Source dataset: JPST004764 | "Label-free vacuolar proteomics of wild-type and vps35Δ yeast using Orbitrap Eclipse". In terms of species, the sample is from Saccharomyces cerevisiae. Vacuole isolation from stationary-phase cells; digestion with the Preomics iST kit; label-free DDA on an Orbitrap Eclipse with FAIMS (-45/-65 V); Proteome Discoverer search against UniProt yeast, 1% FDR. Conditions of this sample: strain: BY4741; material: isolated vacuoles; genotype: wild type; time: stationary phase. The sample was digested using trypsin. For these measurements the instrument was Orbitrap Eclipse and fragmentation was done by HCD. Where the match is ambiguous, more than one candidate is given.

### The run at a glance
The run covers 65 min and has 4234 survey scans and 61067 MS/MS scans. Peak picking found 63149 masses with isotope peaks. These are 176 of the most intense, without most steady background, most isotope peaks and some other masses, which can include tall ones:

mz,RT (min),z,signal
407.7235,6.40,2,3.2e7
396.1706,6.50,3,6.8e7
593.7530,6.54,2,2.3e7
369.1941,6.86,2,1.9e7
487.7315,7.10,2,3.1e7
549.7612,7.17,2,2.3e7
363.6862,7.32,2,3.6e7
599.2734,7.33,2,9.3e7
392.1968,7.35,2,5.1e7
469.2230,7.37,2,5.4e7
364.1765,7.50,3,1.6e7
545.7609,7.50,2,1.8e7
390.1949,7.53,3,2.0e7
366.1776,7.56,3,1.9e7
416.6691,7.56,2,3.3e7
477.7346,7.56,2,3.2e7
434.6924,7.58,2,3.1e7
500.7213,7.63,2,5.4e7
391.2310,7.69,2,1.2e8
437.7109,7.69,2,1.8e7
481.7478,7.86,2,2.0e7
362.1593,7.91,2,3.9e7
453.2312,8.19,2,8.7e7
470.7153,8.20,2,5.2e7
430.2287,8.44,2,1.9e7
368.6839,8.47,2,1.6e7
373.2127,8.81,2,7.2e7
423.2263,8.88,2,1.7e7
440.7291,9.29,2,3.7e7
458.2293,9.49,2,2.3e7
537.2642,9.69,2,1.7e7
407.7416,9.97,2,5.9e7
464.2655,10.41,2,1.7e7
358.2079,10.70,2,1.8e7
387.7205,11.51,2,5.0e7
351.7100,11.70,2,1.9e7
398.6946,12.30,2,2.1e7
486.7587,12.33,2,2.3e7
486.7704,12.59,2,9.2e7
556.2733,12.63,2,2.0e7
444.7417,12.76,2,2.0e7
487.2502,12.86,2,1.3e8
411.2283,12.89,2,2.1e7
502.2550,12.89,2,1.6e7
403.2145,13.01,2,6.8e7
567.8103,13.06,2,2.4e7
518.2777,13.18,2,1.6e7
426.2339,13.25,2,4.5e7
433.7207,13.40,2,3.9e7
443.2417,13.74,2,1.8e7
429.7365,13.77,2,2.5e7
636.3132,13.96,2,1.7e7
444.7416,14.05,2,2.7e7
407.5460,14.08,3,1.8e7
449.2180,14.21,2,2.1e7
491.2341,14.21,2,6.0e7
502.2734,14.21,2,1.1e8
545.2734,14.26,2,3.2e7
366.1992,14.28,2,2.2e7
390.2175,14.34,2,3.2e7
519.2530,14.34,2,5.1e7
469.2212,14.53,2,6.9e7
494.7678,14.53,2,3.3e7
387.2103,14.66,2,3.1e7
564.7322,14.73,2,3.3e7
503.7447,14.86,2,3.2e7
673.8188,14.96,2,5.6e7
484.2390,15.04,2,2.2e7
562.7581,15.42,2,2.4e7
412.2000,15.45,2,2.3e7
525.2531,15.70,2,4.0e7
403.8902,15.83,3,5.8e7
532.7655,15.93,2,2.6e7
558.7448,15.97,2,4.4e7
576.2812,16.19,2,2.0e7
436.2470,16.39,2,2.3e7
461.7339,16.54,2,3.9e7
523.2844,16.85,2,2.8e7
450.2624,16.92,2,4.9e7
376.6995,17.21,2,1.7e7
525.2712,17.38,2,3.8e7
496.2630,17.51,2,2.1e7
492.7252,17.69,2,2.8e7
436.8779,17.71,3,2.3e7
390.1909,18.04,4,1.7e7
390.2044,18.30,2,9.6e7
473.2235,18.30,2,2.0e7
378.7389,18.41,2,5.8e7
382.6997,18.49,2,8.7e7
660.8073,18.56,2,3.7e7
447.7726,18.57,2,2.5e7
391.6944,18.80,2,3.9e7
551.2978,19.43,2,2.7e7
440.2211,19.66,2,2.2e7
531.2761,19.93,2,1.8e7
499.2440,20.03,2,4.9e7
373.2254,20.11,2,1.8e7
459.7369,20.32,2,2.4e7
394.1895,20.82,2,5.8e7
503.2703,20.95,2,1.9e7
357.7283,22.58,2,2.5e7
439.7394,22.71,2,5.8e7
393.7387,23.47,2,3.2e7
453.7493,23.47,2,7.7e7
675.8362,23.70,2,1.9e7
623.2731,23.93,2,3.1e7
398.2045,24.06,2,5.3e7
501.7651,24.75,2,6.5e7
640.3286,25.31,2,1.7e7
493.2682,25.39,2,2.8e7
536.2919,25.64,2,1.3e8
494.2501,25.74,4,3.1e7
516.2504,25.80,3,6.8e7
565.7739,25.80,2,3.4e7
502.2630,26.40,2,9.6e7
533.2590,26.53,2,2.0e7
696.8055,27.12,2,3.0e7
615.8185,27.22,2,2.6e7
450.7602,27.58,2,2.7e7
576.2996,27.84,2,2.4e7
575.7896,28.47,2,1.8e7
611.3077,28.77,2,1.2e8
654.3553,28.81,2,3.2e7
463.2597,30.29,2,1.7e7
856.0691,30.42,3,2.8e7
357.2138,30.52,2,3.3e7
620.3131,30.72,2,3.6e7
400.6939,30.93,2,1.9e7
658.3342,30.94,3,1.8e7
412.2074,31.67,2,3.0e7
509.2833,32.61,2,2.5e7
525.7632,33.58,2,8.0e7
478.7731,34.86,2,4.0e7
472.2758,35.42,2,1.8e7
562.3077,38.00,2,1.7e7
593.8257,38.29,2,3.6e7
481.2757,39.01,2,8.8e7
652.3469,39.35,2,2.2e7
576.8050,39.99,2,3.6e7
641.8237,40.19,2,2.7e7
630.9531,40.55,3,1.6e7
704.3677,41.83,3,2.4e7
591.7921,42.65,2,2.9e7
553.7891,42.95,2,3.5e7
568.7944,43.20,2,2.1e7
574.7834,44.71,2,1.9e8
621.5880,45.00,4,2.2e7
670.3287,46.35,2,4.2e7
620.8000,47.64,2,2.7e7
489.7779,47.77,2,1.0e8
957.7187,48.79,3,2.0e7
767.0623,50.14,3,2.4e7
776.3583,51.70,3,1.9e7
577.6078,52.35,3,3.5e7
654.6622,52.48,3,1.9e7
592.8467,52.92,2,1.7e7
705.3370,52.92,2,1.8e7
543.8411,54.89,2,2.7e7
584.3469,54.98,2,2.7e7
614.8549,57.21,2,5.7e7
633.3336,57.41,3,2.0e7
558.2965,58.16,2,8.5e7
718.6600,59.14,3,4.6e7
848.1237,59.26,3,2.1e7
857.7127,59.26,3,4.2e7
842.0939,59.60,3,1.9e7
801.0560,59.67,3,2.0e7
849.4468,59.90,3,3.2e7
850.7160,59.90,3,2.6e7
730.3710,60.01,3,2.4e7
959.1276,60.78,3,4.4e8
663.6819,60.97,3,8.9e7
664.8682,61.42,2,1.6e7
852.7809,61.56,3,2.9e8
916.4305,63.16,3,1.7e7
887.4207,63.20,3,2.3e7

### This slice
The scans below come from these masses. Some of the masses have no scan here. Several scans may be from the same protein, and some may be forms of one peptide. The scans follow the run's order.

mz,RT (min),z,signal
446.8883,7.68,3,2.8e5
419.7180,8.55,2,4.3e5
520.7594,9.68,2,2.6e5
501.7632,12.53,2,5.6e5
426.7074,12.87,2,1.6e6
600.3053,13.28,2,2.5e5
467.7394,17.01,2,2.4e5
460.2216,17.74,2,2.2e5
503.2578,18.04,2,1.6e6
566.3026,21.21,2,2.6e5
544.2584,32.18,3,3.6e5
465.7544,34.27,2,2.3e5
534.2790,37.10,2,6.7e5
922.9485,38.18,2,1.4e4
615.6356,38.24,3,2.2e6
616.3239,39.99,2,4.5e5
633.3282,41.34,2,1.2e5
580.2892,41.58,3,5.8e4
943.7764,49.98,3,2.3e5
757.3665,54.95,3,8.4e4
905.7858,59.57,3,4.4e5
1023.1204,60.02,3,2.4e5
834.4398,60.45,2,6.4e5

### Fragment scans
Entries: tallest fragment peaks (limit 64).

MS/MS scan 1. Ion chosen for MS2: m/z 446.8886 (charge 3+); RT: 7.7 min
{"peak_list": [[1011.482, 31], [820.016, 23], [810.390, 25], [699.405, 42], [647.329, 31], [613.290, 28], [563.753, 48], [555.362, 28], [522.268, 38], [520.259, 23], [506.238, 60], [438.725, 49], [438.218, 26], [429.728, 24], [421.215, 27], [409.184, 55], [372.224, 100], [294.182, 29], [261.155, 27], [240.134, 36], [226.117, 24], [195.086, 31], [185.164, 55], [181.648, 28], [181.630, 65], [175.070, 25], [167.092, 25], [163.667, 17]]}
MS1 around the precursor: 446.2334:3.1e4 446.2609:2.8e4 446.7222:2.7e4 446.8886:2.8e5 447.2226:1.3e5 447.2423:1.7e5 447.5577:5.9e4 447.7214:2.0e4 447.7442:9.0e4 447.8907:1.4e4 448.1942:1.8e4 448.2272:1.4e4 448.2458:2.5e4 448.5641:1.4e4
Top hit: IVDSNYKEENK (confidence 99%)
Protein: Protein SSO1 (SSO1, P32867)
What each peak is:
261.155: y2
647.329: y5
810.390: y6
1011.482: y8
506.238: y8++
563.753: y9++
613.290: y10++
185.164: a2

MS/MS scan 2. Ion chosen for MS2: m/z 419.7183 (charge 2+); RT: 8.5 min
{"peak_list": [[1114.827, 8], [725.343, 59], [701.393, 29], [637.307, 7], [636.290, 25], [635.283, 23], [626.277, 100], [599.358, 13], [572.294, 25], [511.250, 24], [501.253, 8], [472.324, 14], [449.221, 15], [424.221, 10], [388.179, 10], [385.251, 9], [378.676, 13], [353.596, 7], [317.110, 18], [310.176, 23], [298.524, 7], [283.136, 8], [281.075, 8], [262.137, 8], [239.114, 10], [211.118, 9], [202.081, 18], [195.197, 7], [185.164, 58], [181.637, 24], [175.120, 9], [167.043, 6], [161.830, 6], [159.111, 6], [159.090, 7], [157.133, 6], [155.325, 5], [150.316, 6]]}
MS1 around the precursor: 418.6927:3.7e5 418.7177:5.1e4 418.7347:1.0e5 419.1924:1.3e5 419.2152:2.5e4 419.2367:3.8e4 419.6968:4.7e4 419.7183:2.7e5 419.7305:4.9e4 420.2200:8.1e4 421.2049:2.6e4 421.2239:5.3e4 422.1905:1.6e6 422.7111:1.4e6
Top hit: IVDSNYK (confidence 99%)
Protein: Protein SSO1 (SSO1, P32867)
What each peak is:
310.176: y2
424.221: y3
511.250: y4
626.277: y5
725.343: y6
185.164: a2
202.081: internal SN
317.110: internal DSN

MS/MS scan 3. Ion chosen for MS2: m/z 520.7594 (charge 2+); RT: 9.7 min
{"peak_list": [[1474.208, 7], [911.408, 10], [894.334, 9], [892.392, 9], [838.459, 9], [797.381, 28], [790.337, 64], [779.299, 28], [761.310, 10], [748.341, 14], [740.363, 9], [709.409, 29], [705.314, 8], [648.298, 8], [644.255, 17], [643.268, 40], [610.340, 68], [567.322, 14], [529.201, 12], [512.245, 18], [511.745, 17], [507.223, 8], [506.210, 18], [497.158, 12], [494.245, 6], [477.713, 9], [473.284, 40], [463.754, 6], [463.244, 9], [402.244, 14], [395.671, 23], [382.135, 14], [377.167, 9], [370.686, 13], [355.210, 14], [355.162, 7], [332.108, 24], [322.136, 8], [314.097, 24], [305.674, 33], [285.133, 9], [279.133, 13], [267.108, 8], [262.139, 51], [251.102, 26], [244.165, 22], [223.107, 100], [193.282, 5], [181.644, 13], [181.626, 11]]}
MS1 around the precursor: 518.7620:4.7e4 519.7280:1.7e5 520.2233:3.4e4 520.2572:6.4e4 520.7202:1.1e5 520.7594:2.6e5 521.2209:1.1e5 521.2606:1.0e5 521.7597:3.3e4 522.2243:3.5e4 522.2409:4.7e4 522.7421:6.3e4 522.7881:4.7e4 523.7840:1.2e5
Top hit: DSEVHALNR (confidence 99%)
Protein: Uncharacterized protein YHR138C (YHR138C, P38841)
What each peak is:
402.244: y3
473.284: y4
610.340: y5
305.674: y5++
709.409: y6
355.210: y6++
838.459: y7
463.244: y8++
332.108: b3
314.097: b3-H2O
511.745: prec-H2O++
512.245: prec-NH3++
Looks chimeric with: SYFHEDDK [z=2] - b2 251.102, y2 262.139, y3 377.167, y4 506.210, y5 643.268, b6 779.299, y6 790.337

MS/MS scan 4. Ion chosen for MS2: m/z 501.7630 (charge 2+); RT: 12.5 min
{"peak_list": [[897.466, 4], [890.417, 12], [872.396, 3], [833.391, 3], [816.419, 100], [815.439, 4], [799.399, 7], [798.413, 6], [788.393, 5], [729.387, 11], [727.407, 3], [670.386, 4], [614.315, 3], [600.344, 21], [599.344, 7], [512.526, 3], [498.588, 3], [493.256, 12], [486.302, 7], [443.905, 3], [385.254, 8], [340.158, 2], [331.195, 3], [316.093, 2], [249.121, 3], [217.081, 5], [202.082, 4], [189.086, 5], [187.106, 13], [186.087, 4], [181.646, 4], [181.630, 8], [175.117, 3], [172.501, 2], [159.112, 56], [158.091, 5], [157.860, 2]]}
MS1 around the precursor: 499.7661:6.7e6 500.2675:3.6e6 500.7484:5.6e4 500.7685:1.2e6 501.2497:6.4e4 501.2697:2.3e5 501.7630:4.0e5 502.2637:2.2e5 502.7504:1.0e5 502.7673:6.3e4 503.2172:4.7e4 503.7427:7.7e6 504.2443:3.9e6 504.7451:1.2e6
Top hit: SVSENTPIR (confidence 99%)
Protein: Homocysteine S-methyltransferase 2 (SAM4, Q08985)
What each peak is:
175.117: y1
385.254: y3
486.302: y4
600.344: y5
729.387: y6
816.419: y7
187.106: b2
158.091: y1-NH3
798.413: y7-H2O
159.112: a2
189.086: internal SE-CO
217.081: internal SE

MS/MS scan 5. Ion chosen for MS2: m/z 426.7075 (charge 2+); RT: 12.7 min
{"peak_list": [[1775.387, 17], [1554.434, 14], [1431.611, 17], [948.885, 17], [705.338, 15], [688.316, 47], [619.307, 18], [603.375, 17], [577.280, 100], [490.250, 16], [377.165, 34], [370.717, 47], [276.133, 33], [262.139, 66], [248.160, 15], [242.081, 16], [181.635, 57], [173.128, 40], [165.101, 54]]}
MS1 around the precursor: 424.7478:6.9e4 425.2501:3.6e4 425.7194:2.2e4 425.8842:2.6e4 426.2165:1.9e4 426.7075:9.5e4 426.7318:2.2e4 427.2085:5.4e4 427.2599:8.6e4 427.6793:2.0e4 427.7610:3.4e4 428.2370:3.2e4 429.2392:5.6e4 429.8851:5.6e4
Top hit: FQSLDDK (confidence 99%)
Protein: Outer spore wall assembly protein SHE10 (SHE10, P53075)
What each peak is:
262.139: y2
377.165: y3
490.250: y4
577.280: y5
705.338: y6
276.133: b2
688.316: y6-NH3

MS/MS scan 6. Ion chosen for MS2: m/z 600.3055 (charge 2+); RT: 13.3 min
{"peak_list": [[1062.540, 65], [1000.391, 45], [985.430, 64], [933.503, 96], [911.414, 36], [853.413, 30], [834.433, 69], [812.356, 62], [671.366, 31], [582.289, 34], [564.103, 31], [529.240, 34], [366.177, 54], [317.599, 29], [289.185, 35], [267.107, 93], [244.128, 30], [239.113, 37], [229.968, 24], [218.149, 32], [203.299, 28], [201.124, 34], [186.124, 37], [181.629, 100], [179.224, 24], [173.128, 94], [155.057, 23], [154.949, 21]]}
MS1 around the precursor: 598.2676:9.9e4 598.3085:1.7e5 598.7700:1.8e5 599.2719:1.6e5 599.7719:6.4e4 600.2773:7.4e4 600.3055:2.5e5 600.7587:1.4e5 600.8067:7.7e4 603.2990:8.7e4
Top hit: HEVYGPEVAAK (confidence 99%)
Protein: DNA-directed RNA polymerase I subunit RPA190 (RPA190, P10964)
What each peak is:
218.149: y2
289.185: y3
671.366: y7
834.433: y8
933.503: y9
1062.540: y10
267.107: b2
366.177: b3
529.240: b4
812.356: b7
911.414: b8
201.124: y2-NH3
239.113: a2

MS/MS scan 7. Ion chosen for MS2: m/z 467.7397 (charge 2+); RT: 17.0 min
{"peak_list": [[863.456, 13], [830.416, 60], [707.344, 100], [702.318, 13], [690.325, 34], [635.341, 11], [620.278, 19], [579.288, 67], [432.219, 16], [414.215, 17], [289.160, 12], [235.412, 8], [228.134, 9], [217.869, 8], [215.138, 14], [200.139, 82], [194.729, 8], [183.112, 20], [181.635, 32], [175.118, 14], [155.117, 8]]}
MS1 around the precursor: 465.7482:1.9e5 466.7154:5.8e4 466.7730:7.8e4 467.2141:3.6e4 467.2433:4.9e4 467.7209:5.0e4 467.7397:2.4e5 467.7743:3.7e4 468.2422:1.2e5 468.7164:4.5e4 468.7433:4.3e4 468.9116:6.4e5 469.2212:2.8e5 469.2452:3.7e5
Top hit: NLQFQER (confidence 98%)
Protein: Outer spore wall assembly protein SHE10 (SHE10, P53075)
What each peak is:
175.118: y1
432.219: y3
579.288: y4
707.344: y5
228.134: b2
690.325: y5-NH3
200.139: a2

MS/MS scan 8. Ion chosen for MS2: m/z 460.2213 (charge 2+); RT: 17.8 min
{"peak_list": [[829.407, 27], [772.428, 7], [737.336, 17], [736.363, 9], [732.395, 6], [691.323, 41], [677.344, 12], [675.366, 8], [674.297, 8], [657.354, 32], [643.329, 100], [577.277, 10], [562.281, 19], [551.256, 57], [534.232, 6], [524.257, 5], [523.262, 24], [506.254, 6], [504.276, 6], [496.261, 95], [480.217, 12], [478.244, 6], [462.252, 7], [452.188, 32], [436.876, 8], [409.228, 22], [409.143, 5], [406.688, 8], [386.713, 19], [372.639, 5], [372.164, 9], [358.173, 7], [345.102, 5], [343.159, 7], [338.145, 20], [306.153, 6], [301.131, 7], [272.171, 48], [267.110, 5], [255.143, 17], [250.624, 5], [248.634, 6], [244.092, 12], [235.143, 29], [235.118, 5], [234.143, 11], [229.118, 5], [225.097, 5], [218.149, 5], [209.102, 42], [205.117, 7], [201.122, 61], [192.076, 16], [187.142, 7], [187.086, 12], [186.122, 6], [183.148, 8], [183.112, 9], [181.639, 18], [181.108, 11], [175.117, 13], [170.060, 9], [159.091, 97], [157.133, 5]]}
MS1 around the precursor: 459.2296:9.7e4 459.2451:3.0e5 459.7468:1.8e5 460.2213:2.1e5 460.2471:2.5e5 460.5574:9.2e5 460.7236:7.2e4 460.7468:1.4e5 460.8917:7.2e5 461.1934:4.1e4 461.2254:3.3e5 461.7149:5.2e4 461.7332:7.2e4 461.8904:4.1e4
Top hit: DLNDDLSK (confidence 90%)
Protein: DNA-directed RNA polymerase I subunit RPA190 (RPA190, P10964)
What each peak is:
234.143: y2
462.252: y4
577.277: y5
691.323: y6
229.118: b2
343.159: b3
674.297: y6-NH3
201.122: a2

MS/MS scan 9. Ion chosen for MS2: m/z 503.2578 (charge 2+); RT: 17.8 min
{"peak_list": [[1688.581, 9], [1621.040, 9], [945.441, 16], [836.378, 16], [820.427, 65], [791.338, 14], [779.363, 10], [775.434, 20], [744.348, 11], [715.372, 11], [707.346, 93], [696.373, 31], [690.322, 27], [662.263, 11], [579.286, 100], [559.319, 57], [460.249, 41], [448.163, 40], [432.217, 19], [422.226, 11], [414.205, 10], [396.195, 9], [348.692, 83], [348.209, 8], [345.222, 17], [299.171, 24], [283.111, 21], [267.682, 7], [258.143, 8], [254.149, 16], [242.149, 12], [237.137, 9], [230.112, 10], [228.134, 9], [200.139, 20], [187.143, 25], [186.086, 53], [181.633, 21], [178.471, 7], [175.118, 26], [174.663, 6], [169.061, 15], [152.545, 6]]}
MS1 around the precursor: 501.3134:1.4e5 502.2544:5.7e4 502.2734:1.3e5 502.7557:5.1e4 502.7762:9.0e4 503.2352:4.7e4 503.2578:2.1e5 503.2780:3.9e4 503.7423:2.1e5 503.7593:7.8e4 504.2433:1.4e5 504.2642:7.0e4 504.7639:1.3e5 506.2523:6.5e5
Compared with scan 7, this peptide measures about 71.04 Da heavier. Recurring here: scan 7's y1, y3, y4 and y5. Moved by the same mass: that scan's b2 to 299.171 (b3 here).
Top hit: ANLQFQER (confidence 99%)
Protein: Outer spore wall assembly protein SHE10 (SHE10, P53075)
What each peak is:
175.118: y1
432.217: y3
579.286: y4
707.346: y5
820.427: y6
186.086: b2
299.171: b3
414.205: y3-H2O
690.322: y5-NH3
169.061: b2-NH3
200.139: internal NL-CO
228.134: internal NL
242.149: internal LQ

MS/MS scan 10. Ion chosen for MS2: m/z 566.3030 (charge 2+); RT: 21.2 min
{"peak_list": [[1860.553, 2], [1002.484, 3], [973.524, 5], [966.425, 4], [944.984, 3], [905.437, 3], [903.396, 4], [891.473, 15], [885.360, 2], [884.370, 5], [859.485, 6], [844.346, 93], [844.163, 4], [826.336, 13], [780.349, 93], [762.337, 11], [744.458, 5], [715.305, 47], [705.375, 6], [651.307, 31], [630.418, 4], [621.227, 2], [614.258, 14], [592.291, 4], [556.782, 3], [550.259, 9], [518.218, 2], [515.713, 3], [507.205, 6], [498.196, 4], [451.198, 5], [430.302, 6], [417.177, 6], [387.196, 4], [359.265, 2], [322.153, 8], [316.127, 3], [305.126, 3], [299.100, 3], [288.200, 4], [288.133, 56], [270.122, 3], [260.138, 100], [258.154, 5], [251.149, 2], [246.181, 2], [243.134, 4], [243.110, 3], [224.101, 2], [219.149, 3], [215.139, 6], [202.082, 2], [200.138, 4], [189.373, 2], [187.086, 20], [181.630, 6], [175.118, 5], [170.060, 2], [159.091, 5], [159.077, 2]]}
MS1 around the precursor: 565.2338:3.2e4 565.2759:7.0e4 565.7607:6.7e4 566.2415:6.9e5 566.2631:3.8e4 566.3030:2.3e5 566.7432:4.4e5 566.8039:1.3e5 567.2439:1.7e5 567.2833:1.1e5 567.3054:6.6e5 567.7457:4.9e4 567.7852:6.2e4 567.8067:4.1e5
Top hit: ASNDNSIALVK (confidence 90%)
Protein: Guanine nucleotide-exchange factor SEC12 (SEC12, P11655)
What each peak is:
246.181: y2
359.265: y3
430.302: y4
630.418: y6
744.458: y7
859.485: y8
973.524: y9
159.077: b2

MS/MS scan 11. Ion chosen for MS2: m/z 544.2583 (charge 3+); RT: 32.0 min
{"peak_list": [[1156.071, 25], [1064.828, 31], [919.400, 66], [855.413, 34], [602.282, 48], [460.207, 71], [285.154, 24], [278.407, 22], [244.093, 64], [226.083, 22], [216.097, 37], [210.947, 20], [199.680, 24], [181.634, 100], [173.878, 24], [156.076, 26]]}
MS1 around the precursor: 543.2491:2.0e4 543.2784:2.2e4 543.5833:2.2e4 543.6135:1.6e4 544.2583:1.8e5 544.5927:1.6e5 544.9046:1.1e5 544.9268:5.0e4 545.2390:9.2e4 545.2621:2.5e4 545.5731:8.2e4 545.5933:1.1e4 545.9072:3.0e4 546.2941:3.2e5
Top hit: NEALGLNPPHGLDM[Oxidation]H (confidence 85%); else none of these (confidence 15%)
Protein: 30 kDa heat shock protein (HSP30, P25619)
What each peak is:
156.076: y1
919.400: y8
460.207: y8++
602.282: y11++
244.093: b2
855.413: y8-CH4SO
226.083: b2-H2O
216.097: a2
285.154: internal GLN

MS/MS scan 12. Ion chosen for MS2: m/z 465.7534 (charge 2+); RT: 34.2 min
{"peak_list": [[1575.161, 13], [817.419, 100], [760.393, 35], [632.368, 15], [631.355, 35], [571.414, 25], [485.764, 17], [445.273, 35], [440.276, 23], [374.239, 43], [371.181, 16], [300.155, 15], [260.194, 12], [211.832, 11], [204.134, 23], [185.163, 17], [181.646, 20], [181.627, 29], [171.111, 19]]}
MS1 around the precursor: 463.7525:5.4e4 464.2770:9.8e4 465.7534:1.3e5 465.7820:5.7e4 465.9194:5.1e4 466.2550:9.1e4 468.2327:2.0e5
Top hit: LGEWAGLGK (confidence 99%)
Protein: Small ribosomal subunit protein eS12 (RPS12, P48589)
What each peak is:
204.134: y2
374.239: y4
445.273: y5
631.355: y6
760.393: y7
817.419: y8
171.111: b2
300.155: b3

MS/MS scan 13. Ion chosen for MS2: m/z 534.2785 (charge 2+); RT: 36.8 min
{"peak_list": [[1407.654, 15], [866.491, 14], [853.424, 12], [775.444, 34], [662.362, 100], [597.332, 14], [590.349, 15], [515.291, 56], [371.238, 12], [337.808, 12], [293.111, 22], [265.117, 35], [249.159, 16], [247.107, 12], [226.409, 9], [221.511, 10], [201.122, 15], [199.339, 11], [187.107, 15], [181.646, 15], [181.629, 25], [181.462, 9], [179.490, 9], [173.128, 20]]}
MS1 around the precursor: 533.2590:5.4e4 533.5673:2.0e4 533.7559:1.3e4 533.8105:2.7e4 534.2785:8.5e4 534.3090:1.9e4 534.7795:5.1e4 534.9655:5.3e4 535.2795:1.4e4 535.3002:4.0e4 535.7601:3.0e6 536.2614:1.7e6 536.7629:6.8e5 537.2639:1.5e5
Top hit: EYIFGSPVR (confidence 99%)
Protein: Protein LST4 (LST4, P34239)
What each peak is:
371.238: y3
515.291: y5
662.362: y6
775.444: y7
293.111: b2
265.117: a2

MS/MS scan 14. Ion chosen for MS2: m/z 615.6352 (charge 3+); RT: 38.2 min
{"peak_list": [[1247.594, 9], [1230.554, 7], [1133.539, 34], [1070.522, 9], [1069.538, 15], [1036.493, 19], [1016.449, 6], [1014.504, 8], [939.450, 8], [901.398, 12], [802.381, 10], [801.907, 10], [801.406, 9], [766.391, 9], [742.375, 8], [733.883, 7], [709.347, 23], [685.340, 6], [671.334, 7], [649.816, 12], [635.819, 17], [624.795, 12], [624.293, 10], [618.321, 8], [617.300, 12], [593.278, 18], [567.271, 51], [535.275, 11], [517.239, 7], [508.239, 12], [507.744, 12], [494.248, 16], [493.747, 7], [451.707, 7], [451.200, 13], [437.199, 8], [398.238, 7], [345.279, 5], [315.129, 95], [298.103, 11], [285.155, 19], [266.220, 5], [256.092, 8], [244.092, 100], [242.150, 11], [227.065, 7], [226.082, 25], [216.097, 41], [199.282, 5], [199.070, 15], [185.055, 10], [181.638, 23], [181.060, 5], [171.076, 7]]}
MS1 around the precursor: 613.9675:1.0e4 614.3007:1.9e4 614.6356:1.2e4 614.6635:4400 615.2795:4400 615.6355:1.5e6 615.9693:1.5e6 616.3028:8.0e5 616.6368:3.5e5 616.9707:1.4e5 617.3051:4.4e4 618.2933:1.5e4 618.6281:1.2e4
Against scan 11, the neutral mass is about 214.13 Da heavier. The peaks in common include scan 11's b2. Shifted by that mass, divided by the ion's charge: scan 11's y8 to 1133.539 (y10 here), y8++ to 567.271 (y10++ here), y11++ to 709.347 (y13++ here).
Top hit: NEALGLNPPHGLDM[Oxidation]HIT (confidence 99%)
Protein: 30 kDa heat shock protein (HSP30, P25619)
What each peak is:
517.239: y4
802.381: y7
1036.493: y9
1133.539: y10
567.271: y10++
1247.594: y11
624.293: y11++
709.347: y13++
801.406: y15++
244.092: b2
315.129: b3
1069.538: y10-CH4SO
535.275: y10-CH4SO++
1230.554: y11-NH3
226.082: b2-H2O
227.065: b2-NH3
298.103: b3-NH3
216.097: a2
242.150: internal ALG
285.155: internal GLN
398.238: internal LGLN
617.300: internal PPHGLD
624.795: y11++ M+1
801.907: y15++ M+1

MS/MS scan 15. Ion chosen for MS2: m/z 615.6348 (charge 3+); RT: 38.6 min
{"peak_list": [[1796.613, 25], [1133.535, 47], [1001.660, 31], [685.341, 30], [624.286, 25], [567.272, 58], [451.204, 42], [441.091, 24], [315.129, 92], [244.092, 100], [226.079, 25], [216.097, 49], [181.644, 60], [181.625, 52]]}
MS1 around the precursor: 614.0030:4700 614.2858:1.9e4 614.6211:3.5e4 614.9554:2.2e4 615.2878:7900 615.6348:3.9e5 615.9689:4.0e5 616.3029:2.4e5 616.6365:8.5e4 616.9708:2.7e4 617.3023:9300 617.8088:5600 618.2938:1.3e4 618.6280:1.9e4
Same precursor as scan 14 and at about the same time. Shared peaks include that scan's b2, b3, y10, y10++ and y11++.
Top hit: NEALGLNPPHGLDM[Oxidation]HIT (confidence 90%)
Protein: 30 kDa heat shock protein (HSP30, P25619)
What each peak is:
1133.535: y10
567.272: y10++
624.286: y11++
244.092: b2
315.129: b3
226.079: b2-H2O
216.097: a2

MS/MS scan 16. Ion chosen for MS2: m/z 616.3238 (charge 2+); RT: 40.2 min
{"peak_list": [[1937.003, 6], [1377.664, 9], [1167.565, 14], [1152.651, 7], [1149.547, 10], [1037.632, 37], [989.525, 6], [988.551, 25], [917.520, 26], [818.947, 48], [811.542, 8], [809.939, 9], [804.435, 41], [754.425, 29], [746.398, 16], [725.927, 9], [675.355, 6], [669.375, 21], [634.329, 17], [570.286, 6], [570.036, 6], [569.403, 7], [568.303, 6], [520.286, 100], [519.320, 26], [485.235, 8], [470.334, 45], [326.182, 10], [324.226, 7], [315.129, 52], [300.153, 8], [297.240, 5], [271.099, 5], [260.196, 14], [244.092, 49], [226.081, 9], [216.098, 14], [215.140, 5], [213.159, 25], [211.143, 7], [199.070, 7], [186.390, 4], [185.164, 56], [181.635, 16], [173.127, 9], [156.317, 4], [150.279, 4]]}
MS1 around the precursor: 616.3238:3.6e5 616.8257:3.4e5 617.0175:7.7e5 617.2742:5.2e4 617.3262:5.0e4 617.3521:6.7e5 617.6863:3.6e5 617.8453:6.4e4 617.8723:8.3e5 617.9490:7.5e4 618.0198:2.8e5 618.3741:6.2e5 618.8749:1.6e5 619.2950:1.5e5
Compared with scan 15, the neutral mass is about 613.25 Da lighter. Recurring here: scan 15's b2 and b3. Moved by the same mass: scan 15's y10 to 520.286 (y5 here).
Top hit: NEALGLNPPHGL (confidence 99%)
Protein: 30 kDa heat shock protein (HSP30, P25619)
What each peak is:
326.182: y3
520.286: y5
634.329: y6
804.435: y8
917.520: y9
988.551: y10
244.092: b2
315.129: b3
485.235: b5
226.081: b2-H2O
216.098: a2

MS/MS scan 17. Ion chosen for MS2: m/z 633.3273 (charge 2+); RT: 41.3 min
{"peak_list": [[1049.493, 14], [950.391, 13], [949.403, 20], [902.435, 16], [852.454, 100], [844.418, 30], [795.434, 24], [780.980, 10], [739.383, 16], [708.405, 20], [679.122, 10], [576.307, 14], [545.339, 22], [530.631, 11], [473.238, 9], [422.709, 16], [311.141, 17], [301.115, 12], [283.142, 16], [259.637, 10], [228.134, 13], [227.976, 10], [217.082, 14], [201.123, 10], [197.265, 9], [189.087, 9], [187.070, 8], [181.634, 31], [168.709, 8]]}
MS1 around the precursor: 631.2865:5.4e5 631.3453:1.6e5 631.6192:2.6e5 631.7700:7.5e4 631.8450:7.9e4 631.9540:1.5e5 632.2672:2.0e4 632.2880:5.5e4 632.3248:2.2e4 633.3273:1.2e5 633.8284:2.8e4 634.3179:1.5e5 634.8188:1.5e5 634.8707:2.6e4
Top hit: ADNLGSYGSLLR (confidence 99%)
Protein: Proteasome subunit beta type-7 (PRE4, P30657)
What each peak is:
545.339: y5
708.405: y6
795.434: y7
852.454: y8
187.070: b2
301.115: b3

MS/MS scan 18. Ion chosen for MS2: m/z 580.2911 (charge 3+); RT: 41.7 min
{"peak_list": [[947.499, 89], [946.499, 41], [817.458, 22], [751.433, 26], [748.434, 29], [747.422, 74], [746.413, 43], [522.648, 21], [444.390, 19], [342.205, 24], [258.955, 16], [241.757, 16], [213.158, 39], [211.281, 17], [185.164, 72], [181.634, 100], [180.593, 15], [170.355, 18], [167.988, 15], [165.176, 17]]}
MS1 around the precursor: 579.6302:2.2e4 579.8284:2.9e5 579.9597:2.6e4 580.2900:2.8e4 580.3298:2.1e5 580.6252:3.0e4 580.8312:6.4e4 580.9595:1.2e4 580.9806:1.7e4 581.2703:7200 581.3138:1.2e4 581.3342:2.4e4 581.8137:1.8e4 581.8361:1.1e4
Top hit: no peptide assigned

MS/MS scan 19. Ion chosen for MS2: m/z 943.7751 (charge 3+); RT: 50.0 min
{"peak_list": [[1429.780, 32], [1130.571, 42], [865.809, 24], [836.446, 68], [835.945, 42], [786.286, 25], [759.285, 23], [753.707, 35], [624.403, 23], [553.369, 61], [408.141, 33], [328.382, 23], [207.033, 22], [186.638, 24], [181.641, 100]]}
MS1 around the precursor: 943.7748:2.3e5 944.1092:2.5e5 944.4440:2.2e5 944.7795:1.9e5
Top hit: YDEYPWM[Oxidation]GTPGSPNVGDVSHAPPLVK (confidence 60%); else none of these (confidence 40%)
Protein: Protein LST4 (LST4, P34239), if the peptide is right
What each peak is:
553.369: y5
624.403: y6
1429.780: y14
835.945: y17++
408.141: b3
836.446: y17++ M+1

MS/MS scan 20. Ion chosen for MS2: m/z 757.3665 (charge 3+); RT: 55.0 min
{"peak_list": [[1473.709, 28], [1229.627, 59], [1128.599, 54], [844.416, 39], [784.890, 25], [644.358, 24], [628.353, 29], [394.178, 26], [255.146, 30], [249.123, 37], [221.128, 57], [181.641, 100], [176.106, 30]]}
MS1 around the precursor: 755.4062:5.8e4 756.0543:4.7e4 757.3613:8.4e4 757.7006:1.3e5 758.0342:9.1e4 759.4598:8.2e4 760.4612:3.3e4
Top hit: FTYASDLGWTGVQAEFNHVK (confidence 90%)
Protein: 30 kDa heat shock protein (HSP30, P25619)
What each peak is:
644.358: y5
844.416: y7
1128.599: y10
1229.627: y11
249.123: b2
784.890: y14-NH3++
394.178: b3-H2O
221.128: a2

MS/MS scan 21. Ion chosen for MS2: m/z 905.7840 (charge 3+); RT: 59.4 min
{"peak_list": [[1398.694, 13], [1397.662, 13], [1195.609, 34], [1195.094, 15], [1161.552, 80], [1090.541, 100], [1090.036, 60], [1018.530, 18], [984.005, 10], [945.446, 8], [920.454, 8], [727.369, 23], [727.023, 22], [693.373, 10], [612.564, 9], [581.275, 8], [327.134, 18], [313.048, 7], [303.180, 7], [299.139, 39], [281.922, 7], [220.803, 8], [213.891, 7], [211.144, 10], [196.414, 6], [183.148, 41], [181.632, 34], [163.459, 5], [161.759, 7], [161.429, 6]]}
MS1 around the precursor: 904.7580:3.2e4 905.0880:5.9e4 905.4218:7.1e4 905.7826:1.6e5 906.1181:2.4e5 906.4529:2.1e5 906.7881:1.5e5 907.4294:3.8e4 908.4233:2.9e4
Top hit: YYPIPDITQNIHVPQDEFLEQR (confidence 90%)
Protein: SAGA complex subunit ADA2 (ADA2, Q02336)
What each peak is:
303.180: y2
1161.552: y9
581.275: y9++
1397.662: y11
984.005: y16++
1090.036: y18++
1195.094: y20++
327.134: b2
299.139: a2
1090.541: y18++ M+1

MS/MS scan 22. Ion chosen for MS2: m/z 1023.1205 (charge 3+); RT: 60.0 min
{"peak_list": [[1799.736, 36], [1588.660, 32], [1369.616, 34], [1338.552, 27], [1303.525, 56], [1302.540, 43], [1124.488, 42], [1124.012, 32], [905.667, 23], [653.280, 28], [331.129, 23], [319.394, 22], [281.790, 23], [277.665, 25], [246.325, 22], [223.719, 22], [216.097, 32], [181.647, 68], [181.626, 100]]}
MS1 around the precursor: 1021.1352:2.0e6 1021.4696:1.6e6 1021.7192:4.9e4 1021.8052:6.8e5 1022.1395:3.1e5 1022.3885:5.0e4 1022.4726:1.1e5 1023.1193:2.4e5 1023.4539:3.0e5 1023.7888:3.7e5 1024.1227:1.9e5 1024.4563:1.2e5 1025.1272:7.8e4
Top hit: unassigned

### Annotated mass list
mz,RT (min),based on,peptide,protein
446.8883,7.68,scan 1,IVDSNYKEENK,SSO1
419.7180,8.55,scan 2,IVDSNYK,SSO1
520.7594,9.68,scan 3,DSEVHALNR,YHR138C
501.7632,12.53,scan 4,SVSENTPIR,SAM4
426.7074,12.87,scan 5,FQSLDDK,SHE10
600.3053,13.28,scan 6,HEVYGPEVAAK,RPA190
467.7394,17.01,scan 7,NLQFQER,SHE10
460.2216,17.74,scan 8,DLNDDLSK,RPA190
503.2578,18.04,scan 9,ANLQFQER,SHE10
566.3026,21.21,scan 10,ASNDNSIALVK,SEC12
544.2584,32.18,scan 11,NEALGLNPPHGLDM[Oxidation]H,HSP30
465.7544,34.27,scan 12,LGEWAGLGK,RPS12
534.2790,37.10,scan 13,EYIFGSPVR,LST4
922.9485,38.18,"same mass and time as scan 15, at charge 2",NEALGLNPPHGLDM[Oxidation]HIT,HSP30
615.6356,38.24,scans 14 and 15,NEALGLNPPHGLDM[Oxidation]HIT,HSP30
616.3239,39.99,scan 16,NEALGLNPPHGL,HSP30
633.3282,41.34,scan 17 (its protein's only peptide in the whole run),ADNLGSYGSLLR,PRE4 (rests on one peptide)
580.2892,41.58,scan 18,unlabelled,-
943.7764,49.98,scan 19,YDEYPWM[Oxidation]GTPGSPNVGDVSHAPPLVK (uncertain),"LST4, if the peptide is right"
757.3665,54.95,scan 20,FTYASDLGWTGVQAEFNHVK,HSP30
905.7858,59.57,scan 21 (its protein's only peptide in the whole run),YYPIPDITQNIHVPQDEFLEQR,ADA2 (rests on one peptide)
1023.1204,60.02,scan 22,unlabelled,-
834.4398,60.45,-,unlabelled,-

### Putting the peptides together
- Scans 1 and 2: 2 peptides of Protein SSO1 (SSO1, P32867). These scans cover residues 131-141 of its 290 residues.
- Scans 5, 7 and 9: 3 peptides of Outer spore wall assembly protein SHE10 (SHE10, P53075). These scans cover residues 320-326 and 518-525 of its 577 residues.
- Scans 6 and 8: 2 peptides of DNA-directed RNA polymerase I subunit RPA190 (RPA190, P10964). These scans cover residues 398-405 and 798-808 of its 1664 residues.
- Scans 11, 14, 15, 16 and 20: 4 peptides of 30 kDa heat shock protein (HSP30, P25619). These scans cover residues 12-28 and 83-102 of its 332 residues.